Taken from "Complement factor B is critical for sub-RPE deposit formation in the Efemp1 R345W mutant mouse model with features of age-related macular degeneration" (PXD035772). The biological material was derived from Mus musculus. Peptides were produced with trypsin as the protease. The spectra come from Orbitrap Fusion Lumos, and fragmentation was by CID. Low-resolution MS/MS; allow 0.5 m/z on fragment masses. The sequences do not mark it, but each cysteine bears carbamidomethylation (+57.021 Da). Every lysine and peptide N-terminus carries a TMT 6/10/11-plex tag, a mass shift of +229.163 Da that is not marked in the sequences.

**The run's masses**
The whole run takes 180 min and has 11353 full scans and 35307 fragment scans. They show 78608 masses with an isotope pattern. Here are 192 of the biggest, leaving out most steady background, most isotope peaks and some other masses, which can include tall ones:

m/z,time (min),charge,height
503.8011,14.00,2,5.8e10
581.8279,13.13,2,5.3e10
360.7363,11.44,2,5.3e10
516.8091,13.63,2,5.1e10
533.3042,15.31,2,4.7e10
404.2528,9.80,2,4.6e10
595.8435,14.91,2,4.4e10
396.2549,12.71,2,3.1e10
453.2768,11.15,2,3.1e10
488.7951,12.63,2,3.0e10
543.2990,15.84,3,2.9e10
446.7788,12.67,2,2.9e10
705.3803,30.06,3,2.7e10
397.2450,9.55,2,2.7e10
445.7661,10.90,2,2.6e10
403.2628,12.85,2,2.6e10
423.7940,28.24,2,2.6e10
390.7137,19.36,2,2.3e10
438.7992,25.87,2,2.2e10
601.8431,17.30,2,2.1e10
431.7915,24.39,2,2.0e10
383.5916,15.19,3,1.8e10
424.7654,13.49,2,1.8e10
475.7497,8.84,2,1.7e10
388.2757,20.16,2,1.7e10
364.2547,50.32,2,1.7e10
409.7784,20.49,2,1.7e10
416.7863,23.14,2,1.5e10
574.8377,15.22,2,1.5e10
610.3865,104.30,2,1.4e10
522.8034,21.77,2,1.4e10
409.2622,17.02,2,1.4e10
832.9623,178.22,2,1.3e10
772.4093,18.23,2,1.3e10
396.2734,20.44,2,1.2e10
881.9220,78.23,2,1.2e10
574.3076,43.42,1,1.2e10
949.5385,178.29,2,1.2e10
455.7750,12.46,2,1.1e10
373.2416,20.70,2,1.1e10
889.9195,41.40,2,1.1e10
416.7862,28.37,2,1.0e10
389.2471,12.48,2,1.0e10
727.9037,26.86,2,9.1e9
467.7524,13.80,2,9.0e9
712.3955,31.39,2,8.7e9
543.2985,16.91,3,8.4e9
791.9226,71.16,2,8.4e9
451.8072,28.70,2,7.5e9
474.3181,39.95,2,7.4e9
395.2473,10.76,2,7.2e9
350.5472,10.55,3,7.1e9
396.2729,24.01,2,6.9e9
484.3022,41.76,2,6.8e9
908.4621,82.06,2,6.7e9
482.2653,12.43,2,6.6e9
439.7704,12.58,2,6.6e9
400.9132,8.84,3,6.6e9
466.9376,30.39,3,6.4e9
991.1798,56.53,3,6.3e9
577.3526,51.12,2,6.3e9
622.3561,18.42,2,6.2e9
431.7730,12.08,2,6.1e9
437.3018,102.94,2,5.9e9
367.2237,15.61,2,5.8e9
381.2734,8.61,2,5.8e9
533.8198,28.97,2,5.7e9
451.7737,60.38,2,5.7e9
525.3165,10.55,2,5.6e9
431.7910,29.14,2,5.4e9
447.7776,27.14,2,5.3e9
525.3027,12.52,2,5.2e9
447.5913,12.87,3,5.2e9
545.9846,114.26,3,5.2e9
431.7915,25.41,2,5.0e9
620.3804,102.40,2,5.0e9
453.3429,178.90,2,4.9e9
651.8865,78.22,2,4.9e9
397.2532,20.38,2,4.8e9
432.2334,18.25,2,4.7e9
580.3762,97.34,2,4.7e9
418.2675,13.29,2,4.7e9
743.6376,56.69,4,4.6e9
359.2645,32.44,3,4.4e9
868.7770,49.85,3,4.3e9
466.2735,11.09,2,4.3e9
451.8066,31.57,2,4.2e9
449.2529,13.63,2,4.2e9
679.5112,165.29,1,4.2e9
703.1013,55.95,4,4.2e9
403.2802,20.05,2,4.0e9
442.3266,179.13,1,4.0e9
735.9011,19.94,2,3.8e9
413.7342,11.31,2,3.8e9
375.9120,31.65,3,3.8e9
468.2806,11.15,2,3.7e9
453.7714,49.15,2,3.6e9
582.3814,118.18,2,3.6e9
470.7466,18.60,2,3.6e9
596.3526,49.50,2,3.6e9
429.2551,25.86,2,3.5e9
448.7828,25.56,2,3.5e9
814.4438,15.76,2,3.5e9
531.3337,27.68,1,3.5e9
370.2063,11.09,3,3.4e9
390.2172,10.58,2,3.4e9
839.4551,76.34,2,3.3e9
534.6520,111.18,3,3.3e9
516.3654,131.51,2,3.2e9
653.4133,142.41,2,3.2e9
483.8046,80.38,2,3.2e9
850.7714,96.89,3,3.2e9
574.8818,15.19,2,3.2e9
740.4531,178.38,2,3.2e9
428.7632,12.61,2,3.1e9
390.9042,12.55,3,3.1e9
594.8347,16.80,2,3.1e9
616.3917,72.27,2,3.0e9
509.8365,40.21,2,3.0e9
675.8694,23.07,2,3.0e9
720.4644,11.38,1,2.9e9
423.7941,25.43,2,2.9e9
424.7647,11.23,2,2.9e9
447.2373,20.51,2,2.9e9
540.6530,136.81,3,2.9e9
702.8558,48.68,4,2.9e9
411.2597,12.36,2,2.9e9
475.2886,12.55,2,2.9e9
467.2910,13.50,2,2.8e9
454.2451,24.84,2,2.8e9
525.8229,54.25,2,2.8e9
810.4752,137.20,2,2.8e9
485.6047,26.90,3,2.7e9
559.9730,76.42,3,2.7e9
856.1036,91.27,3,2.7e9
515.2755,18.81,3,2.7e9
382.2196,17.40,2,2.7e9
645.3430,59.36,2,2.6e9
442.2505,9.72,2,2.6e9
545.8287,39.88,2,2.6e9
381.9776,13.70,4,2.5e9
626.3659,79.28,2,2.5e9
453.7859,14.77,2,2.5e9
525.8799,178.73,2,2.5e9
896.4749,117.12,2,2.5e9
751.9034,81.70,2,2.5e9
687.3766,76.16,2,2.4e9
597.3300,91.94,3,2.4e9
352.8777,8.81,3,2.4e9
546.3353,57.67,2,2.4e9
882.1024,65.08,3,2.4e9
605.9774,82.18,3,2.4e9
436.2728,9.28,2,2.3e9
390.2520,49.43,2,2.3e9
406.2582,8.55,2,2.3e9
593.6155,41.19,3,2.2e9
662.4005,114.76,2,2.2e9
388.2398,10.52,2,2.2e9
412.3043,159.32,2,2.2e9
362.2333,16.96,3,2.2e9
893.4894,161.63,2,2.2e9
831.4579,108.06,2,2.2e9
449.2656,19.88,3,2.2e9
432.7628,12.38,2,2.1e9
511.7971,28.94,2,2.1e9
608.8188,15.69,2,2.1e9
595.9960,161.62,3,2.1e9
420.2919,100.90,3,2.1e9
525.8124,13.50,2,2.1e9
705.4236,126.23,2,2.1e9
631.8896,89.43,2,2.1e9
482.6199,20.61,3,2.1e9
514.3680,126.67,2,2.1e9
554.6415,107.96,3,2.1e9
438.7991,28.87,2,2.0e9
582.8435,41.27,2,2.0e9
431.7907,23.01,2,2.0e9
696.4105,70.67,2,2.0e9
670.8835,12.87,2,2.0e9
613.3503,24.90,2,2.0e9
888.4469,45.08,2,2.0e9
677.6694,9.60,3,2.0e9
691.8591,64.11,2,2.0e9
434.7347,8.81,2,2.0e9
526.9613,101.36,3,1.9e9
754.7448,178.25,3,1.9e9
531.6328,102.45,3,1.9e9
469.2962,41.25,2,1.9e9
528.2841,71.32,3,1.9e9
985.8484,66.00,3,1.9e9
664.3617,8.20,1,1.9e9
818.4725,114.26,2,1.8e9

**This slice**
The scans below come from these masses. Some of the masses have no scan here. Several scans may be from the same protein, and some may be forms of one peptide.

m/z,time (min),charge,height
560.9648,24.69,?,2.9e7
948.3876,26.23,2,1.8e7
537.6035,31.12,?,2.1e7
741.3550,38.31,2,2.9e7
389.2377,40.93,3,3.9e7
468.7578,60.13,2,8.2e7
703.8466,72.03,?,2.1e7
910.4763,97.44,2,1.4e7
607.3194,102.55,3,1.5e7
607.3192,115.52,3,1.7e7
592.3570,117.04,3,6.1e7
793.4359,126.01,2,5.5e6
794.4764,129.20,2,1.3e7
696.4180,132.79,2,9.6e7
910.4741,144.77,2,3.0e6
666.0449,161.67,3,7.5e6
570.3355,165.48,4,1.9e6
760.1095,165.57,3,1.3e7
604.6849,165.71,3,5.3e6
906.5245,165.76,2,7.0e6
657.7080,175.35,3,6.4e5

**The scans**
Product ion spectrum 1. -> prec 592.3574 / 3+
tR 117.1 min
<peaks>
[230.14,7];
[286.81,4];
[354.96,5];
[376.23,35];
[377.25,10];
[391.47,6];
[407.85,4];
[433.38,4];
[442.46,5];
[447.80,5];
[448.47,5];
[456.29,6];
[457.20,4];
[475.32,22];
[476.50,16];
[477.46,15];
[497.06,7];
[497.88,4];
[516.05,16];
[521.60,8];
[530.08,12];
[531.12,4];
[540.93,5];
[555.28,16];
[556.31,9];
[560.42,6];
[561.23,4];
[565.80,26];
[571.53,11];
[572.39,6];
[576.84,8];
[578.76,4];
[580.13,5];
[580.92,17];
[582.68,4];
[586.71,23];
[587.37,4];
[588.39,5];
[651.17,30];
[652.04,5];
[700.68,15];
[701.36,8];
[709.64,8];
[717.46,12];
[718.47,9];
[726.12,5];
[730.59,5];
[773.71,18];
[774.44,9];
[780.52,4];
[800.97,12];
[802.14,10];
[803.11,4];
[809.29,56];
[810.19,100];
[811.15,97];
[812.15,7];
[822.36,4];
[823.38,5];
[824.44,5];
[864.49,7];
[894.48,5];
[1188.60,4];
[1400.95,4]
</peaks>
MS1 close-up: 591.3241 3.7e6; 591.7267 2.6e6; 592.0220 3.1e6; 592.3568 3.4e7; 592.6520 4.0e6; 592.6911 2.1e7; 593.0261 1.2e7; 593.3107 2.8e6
Peak annotations:
* 376.23 = y1+
* 475.32 = y2+
* 588.39 = y3+
* 717.46 = y4+
* 864.49 = y5+
* 286.81 = b3++
* 456.29 = b6++
* 530.08 = b7++
* 651.17 = b9++
* 700.68 = b10++
* 555.28 = b3-NH3+
* 894.48 = b6-NH3+
* 586.71 = prec-H2O+++
* 377.25 = y1+ iso1
Top candidate: SVRPQNFELVK
Est. probability: 99%
Could also be: nothing close

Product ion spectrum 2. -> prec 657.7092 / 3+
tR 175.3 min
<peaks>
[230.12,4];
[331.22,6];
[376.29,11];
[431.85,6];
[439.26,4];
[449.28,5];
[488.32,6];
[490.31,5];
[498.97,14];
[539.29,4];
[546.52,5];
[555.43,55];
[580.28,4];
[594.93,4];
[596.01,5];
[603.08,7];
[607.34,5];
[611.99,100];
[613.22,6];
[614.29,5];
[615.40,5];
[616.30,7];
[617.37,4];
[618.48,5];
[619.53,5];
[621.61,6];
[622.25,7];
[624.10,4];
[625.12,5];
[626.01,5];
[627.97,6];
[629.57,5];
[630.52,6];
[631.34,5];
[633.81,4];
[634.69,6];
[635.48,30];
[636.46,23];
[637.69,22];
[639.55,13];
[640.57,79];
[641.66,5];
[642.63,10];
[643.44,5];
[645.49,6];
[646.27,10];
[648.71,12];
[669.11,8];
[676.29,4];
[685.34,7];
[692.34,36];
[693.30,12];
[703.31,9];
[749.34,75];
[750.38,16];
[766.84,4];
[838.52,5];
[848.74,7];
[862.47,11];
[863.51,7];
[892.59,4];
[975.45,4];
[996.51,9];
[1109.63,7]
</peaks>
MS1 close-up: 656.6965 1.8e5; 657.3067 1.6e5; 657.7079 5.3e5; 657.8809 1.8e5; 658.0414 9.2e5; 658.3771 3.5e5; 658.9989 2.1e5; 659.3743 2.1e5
Peak annotations:
* 439.26 = y3+
* 692.34 = y6+
* 749.34 = y7+
* 862.47 = y8+
* 431.85 = y8++
* 975.45 = y9+
* 488.32 = y9++
* 331.22 = b1+
* 616.30 = b4+
* 703.31 = b5+
* 996.51 = b8+
* 498.97 = b8++
* 1109.63 = b9+
* 555.43 = b9++
* 611.99 = b10++
* 640.57 = b11++
* 685.34 = b5-H2O+
* 693.30 = y6+ iso1
* 750.38 = y7+ iso1
* 863.51 = y8+ iso1
Top candidate: TIGDSPPVLLGGPVYTR
Est. probability: 99%
Could also be: nothing close

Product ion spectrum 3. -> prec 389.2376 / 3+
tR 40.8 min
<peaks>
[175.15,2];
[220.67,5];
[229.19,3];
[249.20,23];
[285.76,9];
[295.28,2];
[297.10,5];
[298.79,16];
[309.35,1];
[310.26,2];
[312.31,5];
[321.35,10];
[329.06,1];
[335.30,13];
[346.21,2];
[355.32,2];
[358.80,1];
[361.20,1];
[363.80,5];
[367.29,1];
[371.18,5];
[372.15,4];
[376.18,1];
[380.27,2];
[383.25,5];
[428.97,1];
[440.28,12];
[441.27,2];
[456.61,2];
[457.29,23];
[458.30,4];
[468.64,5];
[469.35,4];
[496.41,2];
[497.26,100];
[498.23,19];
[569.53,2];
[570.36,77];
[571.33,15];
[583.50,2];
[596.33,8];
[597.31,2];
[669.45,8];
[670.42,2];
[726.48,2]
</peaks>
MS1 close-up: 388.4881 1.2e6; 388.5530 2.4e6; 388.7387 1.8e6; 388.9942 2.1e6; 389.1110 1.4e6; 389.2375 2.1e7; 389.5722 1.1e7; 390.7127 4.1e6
Peak annotations:
* 175.15 = y1+
* 312.31 = y2+
* 440.28 = y4+
* 220.67 = y4++
* 497.26 = y5+
* 249.20 = y5++
* 596.33 = y6+
* 298.79 = y6++
* 457.29 = b2+
* 570.36 = b3+
* 285.76 = b3++
* 669.45 = b4+
* 335.30 = b4++
* 726.48 = b5+
* 363.80 = b5++
* 496.41 = b8++
* 441.27 = y4+ iso1
* 458.30 = b2+ iso1
* 498.23 = y5+ iso1
* 571.33 = b3+ iso1
* 597.31 = y6+ iso1
* 670.42 = b4+ iso1
Top candidate: VQLVGGAHR
Est. probability: 99%
Could also be: nothing close

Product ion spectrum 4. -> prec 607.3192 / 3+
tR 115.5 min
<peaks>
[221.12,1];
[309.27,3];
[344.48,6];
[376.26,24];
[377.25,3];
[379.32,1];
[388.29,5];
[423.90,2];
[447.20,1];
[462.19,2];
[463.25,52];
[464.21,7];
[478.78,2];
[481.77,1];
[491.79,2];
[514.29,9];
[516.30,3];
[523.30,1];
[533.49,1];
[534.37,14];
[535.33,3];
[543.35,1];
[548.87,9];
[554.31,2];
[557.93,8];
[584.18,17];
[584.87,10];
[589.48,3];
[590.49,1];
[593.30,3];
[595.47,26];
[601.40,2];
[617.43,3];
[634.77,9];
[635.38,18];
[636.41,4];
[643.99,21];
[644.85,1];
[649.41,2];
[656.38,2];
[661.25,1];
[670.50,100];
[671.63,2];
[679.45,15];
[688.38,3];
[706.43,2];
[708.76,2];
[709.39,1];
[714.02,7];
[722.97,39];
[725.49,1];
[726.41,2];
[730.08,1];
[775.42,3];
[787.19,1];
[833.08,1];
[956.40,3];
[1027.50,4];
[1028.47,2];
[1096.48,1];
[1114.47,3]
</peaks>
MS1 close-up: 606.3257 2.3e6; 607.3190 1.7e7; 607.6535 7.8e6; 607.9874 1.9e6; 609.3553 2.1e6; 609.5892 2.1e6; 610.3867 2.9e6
Peak annotations:
* 376.26 = y1+
* 463.25 = y2+
* 534.37 = y3+
* 635.38 = y4+
* 706.43 = y5+
* 554.31 = b3+
* 956.40 = b7+
* 1027.50 = b8+
* 514.29 = b8++
* 1114.47 = b9+
* 557.93 = b9++
* 643.99 = b11++
* 679.45 = b12++
* 722.97 = b13++
* 516.30 = y3-H2O+
* 617.43 = y4-H2O+
* 688.38 = y5-H2O+
* 775.42 = y6-H2O+
* 423.90 = y7-H2O++
* 548.87 = b9-H2O++
* 584.18 = b10-H2O++
* 634.77 = b11-H2O++
* 670.50 = b12-H2O++
* 714.02 = b13-H2O++
* 601.40 = prec-H2O+++
* 377.25 = y1+ iso1
* 464.21 = y2+ iso1
* 535.33 = y3+ iso1
* 636.41 = y4+ iso1
* 1028.47 = b8+ iso1
Top candidate: NPLGDDDASATASK
Est. probability: 99%
Could also be: nothing close

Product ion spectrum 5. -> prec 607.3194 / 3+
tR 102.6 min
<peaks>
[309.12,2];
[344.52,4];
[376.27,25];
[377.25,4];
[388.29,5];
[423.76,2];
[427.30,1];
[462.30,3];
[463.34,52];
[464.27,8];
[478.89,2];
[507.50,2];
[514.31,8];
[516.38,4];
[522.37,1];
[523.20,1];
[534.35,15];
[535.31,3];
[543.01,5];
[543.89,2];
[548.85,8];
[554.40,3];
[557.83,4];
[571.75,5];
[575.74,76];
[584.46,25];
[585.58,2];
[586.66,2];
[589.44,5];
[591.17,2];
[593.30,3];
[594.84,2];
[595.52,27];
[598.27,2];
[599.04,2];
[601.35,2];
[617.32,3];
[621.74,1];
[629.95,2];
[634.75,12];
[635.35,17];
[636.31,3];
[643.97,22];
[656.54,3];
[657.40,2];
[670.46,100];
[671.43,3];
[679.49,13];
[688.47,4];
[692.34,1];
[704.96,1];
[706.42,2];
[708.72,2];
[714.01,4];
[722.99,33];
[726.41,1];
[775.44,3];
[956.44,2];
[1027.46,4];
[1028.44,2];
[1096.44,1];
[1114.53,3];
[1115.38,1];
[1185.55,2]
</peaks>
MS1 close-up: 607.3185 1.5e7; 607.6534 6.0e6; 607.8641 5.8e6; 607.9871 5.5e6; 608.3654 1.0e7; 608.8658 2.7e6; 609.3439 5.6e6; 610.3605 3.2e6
The same precursor as scan 4, but 13 min earlier. The peaks in common include scan 4's b9++, b11++, b12++, b13++, y1+, y2+, y3+ and y4+.
Peak annotations:
* 376.27 = y1+
* 463.34 = y2+
* 534.35 = y3+
* 635.35 = y4+
* 554.40 = b3+
* 726.41 = b5+
* 956.44 = b7+
* 478.89 = b7++
* 1027.46 = b8+
* 514.31 = b8++
* 1114.53 = b9+
* 557.83 = b9++
* 1185.55 = b10+
* 643.97 = b11++
* 679.49 = b12++
* 722.99 = b13++
* 516.38 = y3-H2O+
* 617.32 = y4-H2O+
* 688.47 = y5-H2O+
* 775.44 = y6-H2O+
* 423.76 = y7-H2O++
* 548.85 = b9-H2O++
* 584.46 = b10-H2O++
* 634.75 = b11-H2O++
* 670.46 = b12-H2O++
* 714.01 = b13-H2O++
* 377.25 = y1+ iso1
* 464.27 = y2+ iso1
* 535.31 = y3+ iso1
* 636.31 = y4+ iso1
* 1028.44 = b8+ iso1
* 1115.38 = b9+ iso1
Top candidate: NPLGDDDASATASK
Est. probability: 99%
Could also be: nothing close

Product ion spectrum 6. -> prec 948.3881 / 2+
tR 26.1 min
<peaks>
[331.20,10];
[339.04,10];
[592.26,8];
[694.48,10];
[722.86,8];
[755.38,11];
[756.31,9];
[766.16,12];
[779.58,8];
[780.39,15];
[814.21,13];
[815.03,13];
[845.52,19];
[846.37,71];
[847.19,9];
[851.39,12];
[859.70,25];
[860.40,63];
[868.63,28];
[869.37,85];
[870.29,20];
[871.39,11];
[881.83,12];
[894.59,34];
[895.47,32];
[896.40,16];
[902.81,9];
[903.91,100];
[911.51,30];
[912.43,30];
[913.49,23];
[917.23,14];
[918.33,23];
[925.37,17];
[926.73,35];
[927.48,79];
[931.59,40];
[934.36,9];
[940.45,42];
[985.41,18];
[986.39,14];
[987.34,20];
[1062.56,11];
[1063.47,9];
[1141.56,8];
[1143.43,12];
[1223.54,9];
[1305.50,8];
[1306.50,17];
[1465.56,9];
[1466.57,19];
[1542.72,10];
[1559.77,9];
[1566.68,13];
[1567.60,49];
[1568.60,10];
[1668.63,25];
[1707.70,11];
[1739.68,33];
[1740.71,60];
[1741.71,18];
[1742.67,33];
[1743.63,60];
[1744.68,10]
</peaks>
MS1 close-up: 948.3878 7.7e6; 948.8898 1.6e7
Peak annotations:
* 339.04 = y2+
* 985.41 = y9+
* 1141.56 = y10+
* 331.20 = b1+
* 592.26 = b3+
* 755.38 = b4+
* 911.51 = b5+
* 779.58 = b12++
* 1062.56 = b7-NH3+
* 986.39 = y9+ iso1
* 1063.47 = b7-NH3+ iso1
Top candidate: TTCYRPACSSGSCC
Est. probability: 90%
Could also be: nothing close

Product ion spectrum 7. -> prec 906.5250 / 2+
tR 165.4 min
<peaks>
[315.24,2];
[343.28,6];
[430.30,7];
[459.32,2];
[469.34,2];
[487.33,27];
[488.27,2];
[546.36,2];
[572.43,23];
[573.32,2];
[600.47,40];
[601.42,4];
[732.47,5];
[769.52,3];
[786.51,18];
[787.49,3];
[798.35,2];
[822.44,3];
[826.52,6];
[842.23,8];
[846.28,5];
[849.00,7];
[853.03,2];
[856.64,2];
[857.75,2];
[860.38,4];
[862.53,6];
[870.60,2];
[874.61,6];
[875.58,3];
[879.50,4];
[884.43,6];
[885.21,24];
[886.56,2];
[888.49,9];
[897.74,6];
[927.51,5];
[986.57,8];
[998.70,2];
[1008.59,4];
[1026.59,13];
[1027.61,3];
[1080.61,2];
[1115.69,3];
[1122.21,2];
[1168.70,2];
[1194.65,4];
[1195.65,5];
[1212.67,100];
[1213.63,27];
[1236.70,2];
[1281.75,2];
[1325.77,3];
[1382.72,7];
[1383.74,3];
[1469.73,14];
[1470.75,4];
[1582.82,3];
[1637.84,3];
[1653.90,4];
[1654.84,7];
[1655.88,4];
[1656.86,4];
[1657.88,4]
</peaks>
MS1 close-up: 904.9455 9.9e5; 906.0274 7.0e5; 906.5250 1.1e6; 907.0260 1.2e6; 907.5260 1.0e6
Peak annotations:
* 786.51 = y7+
* 986.57 = y9+
* 1115.69 = y10+
* 1212.67 = y11+
* 1325.77 = y12+
* 1382.72 = y13+
* 1469.73 = y14+
* 343.28 = b1+
* 430.30 = b2+
* 487.33 = b3+
* 600.47 = b4+
* 826.52 = b6+
* 927.51 = b7+
* 1026.59 = b8+
* 1236.70 = b10+
* 1637.84 = b14+
* 769.52 = y7-NH3+
* 1194.65 = y11-H2O+
* 1195.65 = y11-NH3+
* 469.34 = b3-H2O+
* 1008.59 = b8-H2O+
* 315.24 = a1+
* 459.32 = a3+
* 572.43 = a4+
* 998.70 = a8+
* 488.27 = b3+ iso1
* 601.42 = b4+ iso1
* 787.49 = y7+ iso1
* 1027.61 = b8+ iso1
* 1213.63 = y11+ iso1
* 1383.74 = y13+ iso1
* 1470.75 = y14+ iso1
Top candidate: LSGIPETVPLSTVNR
Est. probability: 99%
Could also be: nothing close

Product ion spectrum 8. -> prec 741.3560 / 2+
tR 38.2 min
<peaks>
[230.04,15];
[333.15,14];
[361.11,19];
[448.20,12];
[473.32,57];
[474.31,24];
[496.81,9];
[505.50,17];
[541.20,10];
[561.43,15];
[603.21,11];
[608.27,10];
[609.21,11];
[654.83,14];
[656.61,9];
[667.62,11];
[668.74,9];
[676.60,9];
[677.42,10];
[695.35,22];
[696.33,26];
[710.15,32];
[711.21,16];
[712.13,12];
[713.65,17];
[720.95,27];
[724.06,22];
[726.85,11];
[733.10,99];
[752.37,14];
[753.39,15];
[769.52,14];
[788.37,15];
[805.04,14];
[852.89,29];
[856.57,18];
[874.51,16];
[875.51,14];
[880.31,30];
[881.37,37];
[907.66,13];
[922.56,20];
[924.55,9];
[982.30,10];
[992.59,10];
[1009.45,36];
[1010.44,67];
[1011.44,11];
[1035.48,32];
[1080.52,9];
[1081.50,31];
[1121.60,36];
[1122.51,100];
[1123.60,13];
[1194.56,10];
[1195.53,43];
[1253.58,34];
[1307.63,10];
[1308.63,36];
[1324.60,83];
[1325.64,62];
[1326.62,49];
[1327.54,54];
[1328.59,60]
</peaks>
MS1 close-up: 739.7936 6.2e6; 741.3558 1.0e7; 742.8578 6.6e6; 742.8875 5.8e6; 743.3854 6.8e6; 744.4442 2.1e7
Peak annotations:
* 473.32 = y4+
* 874.51 = y8+
* 1121.60 = y10+
* 561.43 = y10++
* 361.11 = b1+
* 448.20 = b2+
* 608.27 = b3+
* 695.35 = b4+
* 752.37 = b5+
* 880.31 = b6+
* 1009.45 = b7+
* 1080.52 = b8+
* 1194.56 = b9+
* 1307.63 = b10+
* 677.42 = b4-H2O+
* 333.15 = a1+
* 474.31 = y4+ iso1
Top candidate: MSCSGQEANLR
Est. probability: 99%
Could also be: nothing close

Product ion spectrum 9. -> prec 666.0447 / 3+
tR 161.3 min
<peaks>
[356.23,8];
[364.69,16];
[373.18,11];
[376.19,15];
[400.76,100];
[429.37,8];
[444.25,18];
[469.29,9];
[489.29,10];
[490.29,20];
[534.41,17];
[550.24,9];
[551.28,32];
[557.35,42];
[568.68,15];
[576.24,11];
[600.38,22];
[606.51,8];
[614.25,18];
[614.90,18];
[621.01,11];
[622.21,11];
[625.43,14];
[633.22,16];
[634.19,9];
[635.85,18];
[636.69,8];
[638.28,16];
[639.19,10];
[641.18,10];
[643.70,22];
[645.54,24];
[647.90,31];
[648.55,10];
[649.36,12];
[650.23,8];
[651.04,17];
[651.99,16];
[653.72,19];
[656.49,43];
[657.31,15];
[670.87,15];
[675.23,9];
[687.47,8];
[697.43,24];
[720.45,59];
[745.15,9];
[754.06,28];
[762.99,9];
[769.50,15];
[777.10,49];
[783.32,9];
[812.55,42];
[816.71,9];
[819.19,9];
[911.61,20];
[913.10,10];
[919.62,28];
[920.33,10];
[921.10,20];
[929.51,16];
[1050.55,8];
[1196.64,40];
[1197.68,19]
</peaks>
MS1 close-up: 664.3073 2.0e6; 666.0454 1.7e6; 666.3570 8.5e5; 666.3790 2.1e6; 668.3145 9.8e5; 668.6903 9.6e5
Peak annotations:
* 373.18 = y3+
* 444.25 = y4+
* 557.35 = y5+
* 769.50 = y7+
* 929.51 = y8+
* 1196.64 = y11+
* 762.99 = y14++
* 400.76 = b5++
* 429.37 = b6++
* 534.41 = b8++
* 614.25 = b9++
* 670.87 = b10++
* 720.45 = b11++
* 777.10 = b12++
* 812.55 = b13++
* 911.61 = b15++
* 356.23 = y3-NH3+
* 600.38 = a3+
* 656.49 = y6+ or y12++
* 1197.68 = y11+ iso1
Top candidate: LERGDGPICLVLAPTR
Est. probability: 99%
Could also be: nothing close

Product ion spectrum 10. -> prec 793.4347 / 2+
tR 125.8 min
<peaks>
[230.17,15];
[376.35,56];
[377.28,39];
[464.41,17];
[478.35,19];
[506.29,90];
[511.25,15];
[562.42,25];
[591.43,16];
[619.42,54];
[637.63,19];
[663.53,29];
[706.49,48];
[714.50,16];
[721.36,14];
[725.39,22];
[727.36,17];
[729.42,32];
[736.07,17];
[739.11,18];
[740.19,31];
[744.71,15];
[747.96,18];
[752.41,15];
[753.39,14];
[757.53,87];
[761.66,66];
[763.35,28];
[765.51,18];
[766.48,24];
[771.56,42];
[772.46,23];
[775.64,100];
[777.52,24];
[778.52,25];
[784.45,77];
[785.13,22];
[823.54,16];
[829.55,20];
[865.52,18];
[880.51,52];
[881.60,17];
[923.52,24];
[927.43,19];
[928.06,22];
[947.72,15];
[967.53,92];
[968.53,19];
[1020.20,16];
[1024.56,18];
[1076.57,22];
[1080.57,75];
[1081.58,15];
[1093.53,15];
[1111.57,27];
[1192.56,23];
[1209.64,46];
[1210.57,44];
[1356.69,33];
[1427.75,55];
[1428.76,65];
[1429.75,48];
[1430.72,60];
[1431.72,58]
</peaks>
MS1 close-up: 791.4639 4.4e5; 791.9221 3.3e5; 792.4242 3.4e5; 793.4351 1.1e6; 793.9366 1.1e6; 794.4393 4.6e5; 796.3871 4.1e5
Peak annotations:
* 376.35 = y1+
* 562.42 = y3+
* 663.53 = y4+
* 823.54 = y5+
* 880.51 = y6+
* 967.53 = y7+
* 1080.57 = y8+
* 1209.64 = y9+
* 506.29 = b2+
* 619.42 = b3+
* 706.49 = b4+
* 763.35 = b5+
* 923.52 = b6+
* 1024.56 = b7+
* 1111.57 = b8+
* 1093.53 = b8-H2O+
* 478.35 = a2+
* 591.43 = a3+
* 1192.56 = b9-H2O+ or y9-NH3+
* 784.45 = prec-H2O++
* 881.60 = y6+ iso1
* 968.53 = y7+ iso1
* 1081.58 = y8+ iso1
Top candidate: FELSGCTSVK
Est. probability: 99%
Could also be: nothing close

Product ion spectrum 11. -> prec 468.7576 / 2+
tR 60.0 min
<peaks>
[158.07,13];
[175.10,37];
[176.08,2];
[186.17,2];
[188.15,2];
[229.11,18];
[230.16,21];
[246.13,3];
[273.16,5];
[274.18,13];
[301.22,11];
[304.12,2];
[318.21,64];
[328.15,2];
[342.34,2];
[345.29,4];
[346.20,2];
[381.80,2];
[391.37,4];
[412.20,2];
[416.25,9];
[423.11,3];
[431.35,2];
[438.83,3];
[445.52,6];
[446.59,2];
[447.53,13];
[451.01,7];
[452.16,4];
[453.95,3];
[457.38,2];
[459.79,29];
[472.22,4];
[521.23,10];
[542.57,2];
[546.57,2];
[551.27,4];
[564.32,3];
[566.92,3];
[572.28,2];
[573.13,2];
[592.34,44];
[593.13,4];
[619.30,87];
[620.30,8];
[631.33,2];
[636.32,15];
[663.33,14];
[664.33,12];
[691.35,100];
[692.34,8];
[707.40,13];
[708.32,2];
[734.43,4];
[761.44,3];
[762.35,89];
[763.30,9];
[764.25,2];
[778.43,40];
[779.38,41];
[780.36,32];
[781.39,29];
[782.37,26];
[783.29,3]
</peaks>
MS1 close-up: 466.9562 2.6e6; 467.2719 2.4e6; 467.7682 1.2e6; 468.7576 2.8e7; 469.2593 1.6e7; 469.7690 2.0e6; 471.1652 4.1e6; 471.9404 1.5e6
Peak annotations: none made
Top candidate: no confident match

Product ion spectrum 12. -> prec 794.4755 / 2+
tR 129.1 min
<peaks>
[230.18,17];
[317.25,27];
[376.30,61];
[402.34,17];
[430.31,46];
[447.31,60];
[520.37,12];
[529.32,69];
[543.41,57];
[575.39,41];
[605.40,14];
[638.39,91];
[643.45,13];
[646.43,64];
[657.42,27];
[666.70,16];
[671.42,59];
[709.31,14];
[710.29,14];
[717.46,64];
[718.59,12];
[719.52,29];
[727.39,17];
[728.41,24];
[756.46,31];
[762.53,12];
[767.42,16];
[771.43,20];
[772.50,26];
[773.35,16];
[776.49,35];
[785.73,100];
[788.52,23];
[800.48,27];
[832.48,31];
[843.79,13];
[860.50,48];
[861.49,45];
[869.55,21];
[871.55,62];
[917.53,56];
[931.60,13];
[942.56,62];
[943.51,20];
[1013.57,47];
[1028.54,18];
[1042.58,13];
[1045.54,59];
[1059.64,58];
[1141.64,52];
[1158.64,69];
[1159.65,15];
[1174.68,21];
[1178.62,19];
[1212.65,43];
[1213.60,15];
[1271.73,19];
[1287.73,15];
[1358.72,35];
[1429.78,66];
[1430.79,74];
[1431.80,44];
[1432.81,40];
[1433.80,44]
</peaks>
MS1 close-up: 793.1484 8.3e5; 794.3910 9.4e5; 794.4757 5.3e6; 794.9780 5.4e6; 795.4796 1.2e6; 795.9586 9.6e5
Peak annotations:
* 376.30 = y1+
* 447.31 = y2+
* 575.39 = y3+
* 646.43 = y4+
* 717.46 = y5+
* 788.52 = y6+
* 917.53 = y7+
* 1045.54 = y8+
* 1158.64 = y9+
* 1271.73 = y10+
* 317.25 = b1+
* 430.31 = b2+
* 543.41 = b3+
* 671.42 = b4+
* 800.48 = b5+
* 871.55 = b6+
* 942.56 = b7+
* 1013.57 = b8+
* 1141.64 = b9+
* 1212.65 = b10+
* 771.43 = y6-NH3+
* 1028.54 = y8-NH3+
* 402.34 = a2+
* 643.45 = a4+
* 772.50 = a5+
* 785.73 = prec-H2O++
* 718.59 = y5+ iso1
* 943.51 = b7+ iso1
* 1159.65 = y9+ iso1
* 1213.60 = b10+ iso1
Top candidate: SILQEAAAQAK
Est. probability: 99%
Could also be: nothing close

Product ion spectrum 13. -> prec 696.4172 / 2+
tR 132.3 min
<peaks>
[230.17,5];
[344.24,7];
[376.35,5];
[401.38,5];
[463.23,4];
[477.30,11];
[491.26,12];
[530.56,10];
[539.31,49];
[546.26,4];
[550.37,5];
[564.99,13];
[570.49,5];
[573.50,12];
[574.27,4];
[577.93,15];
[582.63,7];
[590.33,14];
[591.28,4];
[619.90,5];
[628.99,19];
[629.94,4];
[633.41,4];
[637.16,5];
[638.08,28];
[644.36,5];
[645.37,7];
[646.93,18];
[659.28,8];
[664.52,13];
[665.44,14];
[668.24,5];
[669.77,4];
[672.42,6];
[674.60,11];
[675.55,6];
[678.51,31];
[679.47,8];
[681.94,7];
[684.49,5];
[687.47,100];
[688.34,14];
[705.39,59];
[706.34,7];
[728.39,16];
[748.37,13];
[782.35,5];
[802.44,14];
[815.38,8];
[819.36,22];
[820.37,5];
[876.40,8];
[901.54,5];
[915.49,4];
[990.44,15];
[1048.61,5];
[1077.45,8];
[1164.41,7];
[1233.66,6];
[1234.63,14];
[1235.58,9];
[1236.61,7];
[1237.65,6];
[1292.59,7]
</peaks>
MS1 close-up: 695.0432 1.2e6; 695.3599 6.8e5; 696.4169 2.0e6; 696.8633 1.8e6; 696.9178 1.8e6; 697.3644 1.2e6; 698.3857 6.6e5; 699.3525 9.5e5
Peak annotations:
* 376.35 = y1+
* 477.30 = y2+
* 901.54 = y6+
* 1048.61 = y7+
* 344.24 = b1+
* 491.26 = b2+
* 705.39 = b4+
* 915.49 = b6+
* 463.23 = a2+
* 590.33 = b3+ or y3+
* 802.44 = y5+ or b5+
* 706.34 = b4+ iso1
Top candidate: NFVDPITK
Est. probability: 99%
Could also be: nothing close

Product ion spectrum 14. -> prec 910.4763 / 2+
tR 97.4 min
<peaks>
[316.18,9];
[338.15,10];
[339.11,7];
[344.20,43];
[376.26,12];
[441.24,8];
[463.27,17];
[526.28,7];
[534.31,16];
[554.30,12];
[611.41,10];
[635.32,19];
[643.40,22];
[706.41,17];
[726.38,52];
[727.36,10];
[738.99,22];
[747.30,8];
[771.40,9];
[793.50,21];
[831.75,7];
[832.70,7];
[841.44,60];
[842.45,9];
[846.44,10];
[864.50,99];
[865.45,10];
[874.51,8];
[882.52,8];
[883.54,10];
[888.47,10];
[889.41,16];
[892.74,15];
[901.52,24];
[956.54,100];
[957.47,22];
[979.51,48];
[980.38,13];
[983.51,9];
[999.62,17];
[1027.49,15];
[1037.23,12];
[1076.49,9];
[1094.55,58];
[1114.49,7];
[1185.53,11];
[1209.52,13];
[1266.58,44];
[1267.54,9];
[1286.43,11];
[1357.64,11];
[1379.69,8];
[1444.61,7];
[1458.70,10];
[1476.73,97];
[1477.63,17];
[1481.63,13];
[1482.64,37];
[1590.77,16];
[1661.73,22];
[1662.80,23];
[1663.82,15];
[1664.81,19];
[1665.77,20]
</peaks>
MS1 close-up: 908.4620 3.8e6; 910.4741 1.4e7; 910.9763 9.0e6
The same neutral mass as scan 5, in a different charge state, but 5 min earlier. Shared peaks include scan 5's b7+, b8+, b9+, b10+, y1+, y2+, y3+ and y4+.
Peak annotations:
* 376.26 = y1+
* 463.27 = y2+
* 534.31 = y3+
* 635.32 = y4+
* 706.41 = y5+
* 793.50 = y6+
* 864.50 = y7+
* 979.51 = y8+
* 1094.55 = y9+
* 1209.52 = y10+
* 1266.58 = y11+
* 1379.69 = y12+
* 1476.73 = y13+
* 738.99 = y13++
* 344.20 = b1+
* 441.24 = b2+
* 554.30 = b3+
* 611.41 = b4+
* 726.38 = b5+
* 841.44 = b6+
* 956.54 = b7+
* 1027.49 = b8+
* 1114.49 = b9+
* 1185.53 = b10+
* 1357.64 = b12+
* 1444.61 = b13+
* 846.44 = y7-H2O+
* 1076.49 = y9-H2O+
* 1458.70 = y13-H2O+
* 316.18 = a1+
* 526.28 = a3+
* 901.52 = prec-H2O++
* 727.36 = b5+ iso1
* 842.45 = b6+ iso1
* 865.45 = y7+ iso1
* 957.47 = b7+ iso1
* 980.38 = y8+ iso1
* 1267.54 = y11+ iso1
* 1477.63 = y13+ iso1
Top candidate: NPLGDDDASATASK
Est. probability: 99%
Could also be: nothing close

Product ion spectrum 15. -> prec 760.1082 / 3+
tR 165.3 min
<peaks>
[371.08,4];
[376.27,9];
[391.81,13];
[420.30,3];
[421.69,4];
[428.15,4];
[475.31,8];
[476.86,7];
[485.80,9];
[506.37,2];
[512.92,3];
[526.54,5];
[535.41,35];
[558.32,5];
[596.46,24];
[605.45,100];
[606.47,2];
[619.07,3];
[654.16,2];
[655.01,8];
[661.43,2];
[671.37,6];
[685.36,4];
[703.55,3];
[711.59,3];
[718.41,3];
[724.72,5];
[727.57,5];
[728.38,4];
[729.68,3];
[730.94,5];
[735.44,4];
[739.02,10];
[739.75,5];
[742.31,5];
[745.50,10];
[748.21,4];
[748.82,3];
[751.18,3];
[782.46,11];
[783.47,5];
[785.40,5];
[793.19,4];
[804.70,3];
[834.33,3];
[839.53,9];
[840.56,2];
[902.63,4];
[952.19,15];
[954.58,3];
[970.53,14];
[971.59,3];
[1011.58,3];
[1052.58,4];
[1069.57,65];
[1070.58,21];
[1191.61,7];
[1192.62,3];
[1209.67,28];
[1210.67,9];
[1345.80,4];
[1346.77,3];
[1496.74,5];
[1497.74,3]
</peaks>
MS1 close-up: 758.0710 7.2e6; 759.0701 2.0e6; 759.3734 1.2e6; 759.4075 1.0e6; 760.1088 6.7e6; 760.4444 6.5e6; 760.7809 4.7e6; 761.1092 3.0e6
Peak annotations:
* 376.27 = y1+
* 475.31 = y2+
* 685.36 = y4+
* 782.46 = y5+
* 391.81 = y5++
* 839.53 = y6+
* 420.30 = y6++
* 954.58 = y7+
* 1011.58 = y8+
* 506.37 = y8++
* 1209.67 = y10+
* 605.45 = y10++
* 655.01 = y11++
* 558.32 = b3+
* 671.37 = b4+
* 785.40 = b5+
* 970.53 = b7+
* 485.80 = b7++
* 1069.57 = b8+
* 535.41 = b8++
* 1496.74 = b13+
* 748.82 = b13++
* 902.63 = b16++
* 952.19 = b17++
* 1191.61 = y10-H2O+
* 596.46 = y10-H2O++
* 1052.58 = b8-NH3+
* 783.47 = y5+ iso1
* 840.56 = y6+ iso1
* 971.59 = b7+ iso1
* 1070.58 = b8+ iso1
* 1210.67 = y10+ iso1
* 1497.74 = b13+ iso1
Top candidate: TLNINGQVPTGDGPPLVK
Est. probability: 99%
Could also be: nothing close

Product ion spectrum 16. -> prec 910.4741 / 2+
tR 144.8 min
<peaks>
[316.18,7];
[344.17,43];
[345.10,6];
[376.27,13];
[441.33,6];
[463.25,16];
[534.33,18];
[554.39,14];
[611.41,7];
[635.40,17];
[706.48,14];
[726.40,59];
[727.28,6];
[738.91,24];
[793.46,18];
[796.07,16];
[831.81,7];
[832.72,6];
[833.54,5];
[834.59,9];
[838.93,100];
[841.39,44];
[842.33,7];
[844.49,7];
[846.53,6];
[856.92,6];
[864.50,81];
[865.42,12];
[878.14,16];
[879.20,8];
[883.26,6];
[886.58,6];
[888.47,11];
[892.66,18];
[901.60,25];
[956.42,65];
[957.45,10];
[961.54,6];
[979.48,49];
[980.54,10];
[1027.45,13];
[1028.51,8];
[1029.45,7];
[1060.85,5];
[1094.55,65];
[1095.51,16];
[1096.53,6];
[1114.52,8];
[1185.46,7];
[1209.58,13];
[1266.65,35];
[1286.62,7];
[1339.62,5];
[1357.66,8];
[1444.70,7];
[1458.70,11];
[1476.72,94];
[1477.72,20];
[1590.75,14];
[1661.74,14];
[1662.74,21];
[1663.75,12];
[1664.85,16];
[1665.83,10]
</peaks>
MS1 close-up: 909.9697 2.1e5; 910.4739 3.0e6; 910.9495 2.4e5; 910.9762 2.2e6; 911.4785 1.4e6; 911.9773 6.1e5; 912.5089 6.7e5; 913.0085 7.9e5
Same neutral mass as scan 4, at another charge, but 29 min later. Shared peaks include scan 4's b7+, b8+, b9+, y1+, y2+, y3+, y4+ and y5+.
Peak annotations:
* 376.27 = y1+
* 463.25 = y2+
* 534.33 = y3+
* 635.40 = y4+
* 706.48 = y5+
* 793.46 = y6+
* 864.50 = y7+
* 979.48 = y8+
* 1094.55 = y9+
* 1209.58 = y10+
* 1266.65 = y11+
* 1476.72 = y13+
* 738.91 = y13++
* 344.17 = b1+
* 441.33 = b2+
* 554.39 = b3+
* 611.41 = b4+
* 726.40 = b5+
* 841.39 = b6+
* 956.42 = b7+
* 1027.45 = b8+
* 1114.52 = b9+
* 1185.46 = b10+
* 1286.62 = b11+
* 1357.66 = b12+
* 1444.70 = b13+
* 846.53 = y7-H2O+
* 961.54 = y8-H2O+
* 1458.70 = y13-H2O+
* 1339.62 = b12-H2O+
* 316.18 = a1+
* 901.60 = prec-H2O++
* 727.28 = b5+ iso1
* 842.33 = b6+ iso1
* 865.42 = y7+ iso1
* 957.45 = b7+ iso1
* 980.54 = y8+ iso1
* 1028.51 = b8+ iso1
* 1095.51 = y9+ iso1
* 1477.72 = y13+ iso1
Top candidate: NPLGDDDASATASK
Est. probability: 99%
Could also be: nothing close

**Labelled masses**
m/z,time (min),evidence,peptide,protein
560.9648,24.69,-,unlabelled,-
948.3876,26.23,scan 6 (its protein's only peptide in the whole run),TTCYRPACSSGSCC,Krtap4-6 (or a close relative) (rests on one peptide)
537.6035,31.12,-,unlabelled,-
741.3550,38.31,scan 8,MSCSGQEANLR,Cd5l
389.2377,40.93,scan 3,VQLVGGAHR,Cd5l
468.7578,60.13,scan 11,unlabelled,-
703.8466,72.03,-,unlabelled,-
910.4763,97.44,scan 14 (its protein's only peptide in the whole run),NPLGDDDASATASK,Rho (rests on one peptide)
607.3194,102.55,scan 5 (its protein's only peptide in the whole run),NPLGDDDASATASK,Rho (rests on one peptide)
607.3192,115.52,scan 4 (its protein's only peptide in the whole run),NPLGDDDASATASK,Rho (rests on one peptide)
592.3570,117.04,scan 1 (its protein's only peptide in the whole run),SVRPQNFELVK,Matn4 (rests on one peptide)
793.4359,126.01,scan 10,FELSGCTSVK,Ccn2
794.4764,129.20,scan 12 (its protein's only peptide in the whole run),SILQEAAAQAK,Lama3 (rests on one peptide)
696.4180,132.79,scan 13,NFVDPITK,Dsp
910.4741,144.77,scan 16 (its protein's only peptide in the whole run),NPLGDDDASATASK,Rho (rests on one peptide)
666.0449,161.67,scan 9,LERGDGPICLVLAPTR,Ddx5 (or a close relative)
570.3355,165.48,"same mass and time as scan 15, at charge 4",TLNINGQVPTGDGPPLVK,Epb41
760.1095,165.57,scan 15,TLNINGQVPTGDGPPLVK,Epb41
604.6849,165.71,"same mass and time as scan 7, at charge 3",LSGIPETVPLSTVNR,Acaa1a (or a close relative)
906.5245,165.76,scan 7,LSGIPETVPLSTVNR,Acaa1a (or a close relative)
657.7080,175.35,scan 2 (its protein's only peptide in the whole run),TIGDSPPVLLGGPVYTR,Farp2 (rests on one peptide)

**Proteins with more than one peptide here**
- Scans 3 and 8: 2 peptides of CD5 antigen-like (Cd5l, Q9QWK4). These scans cover residues 27-35 and 209-219 of its 352 residues.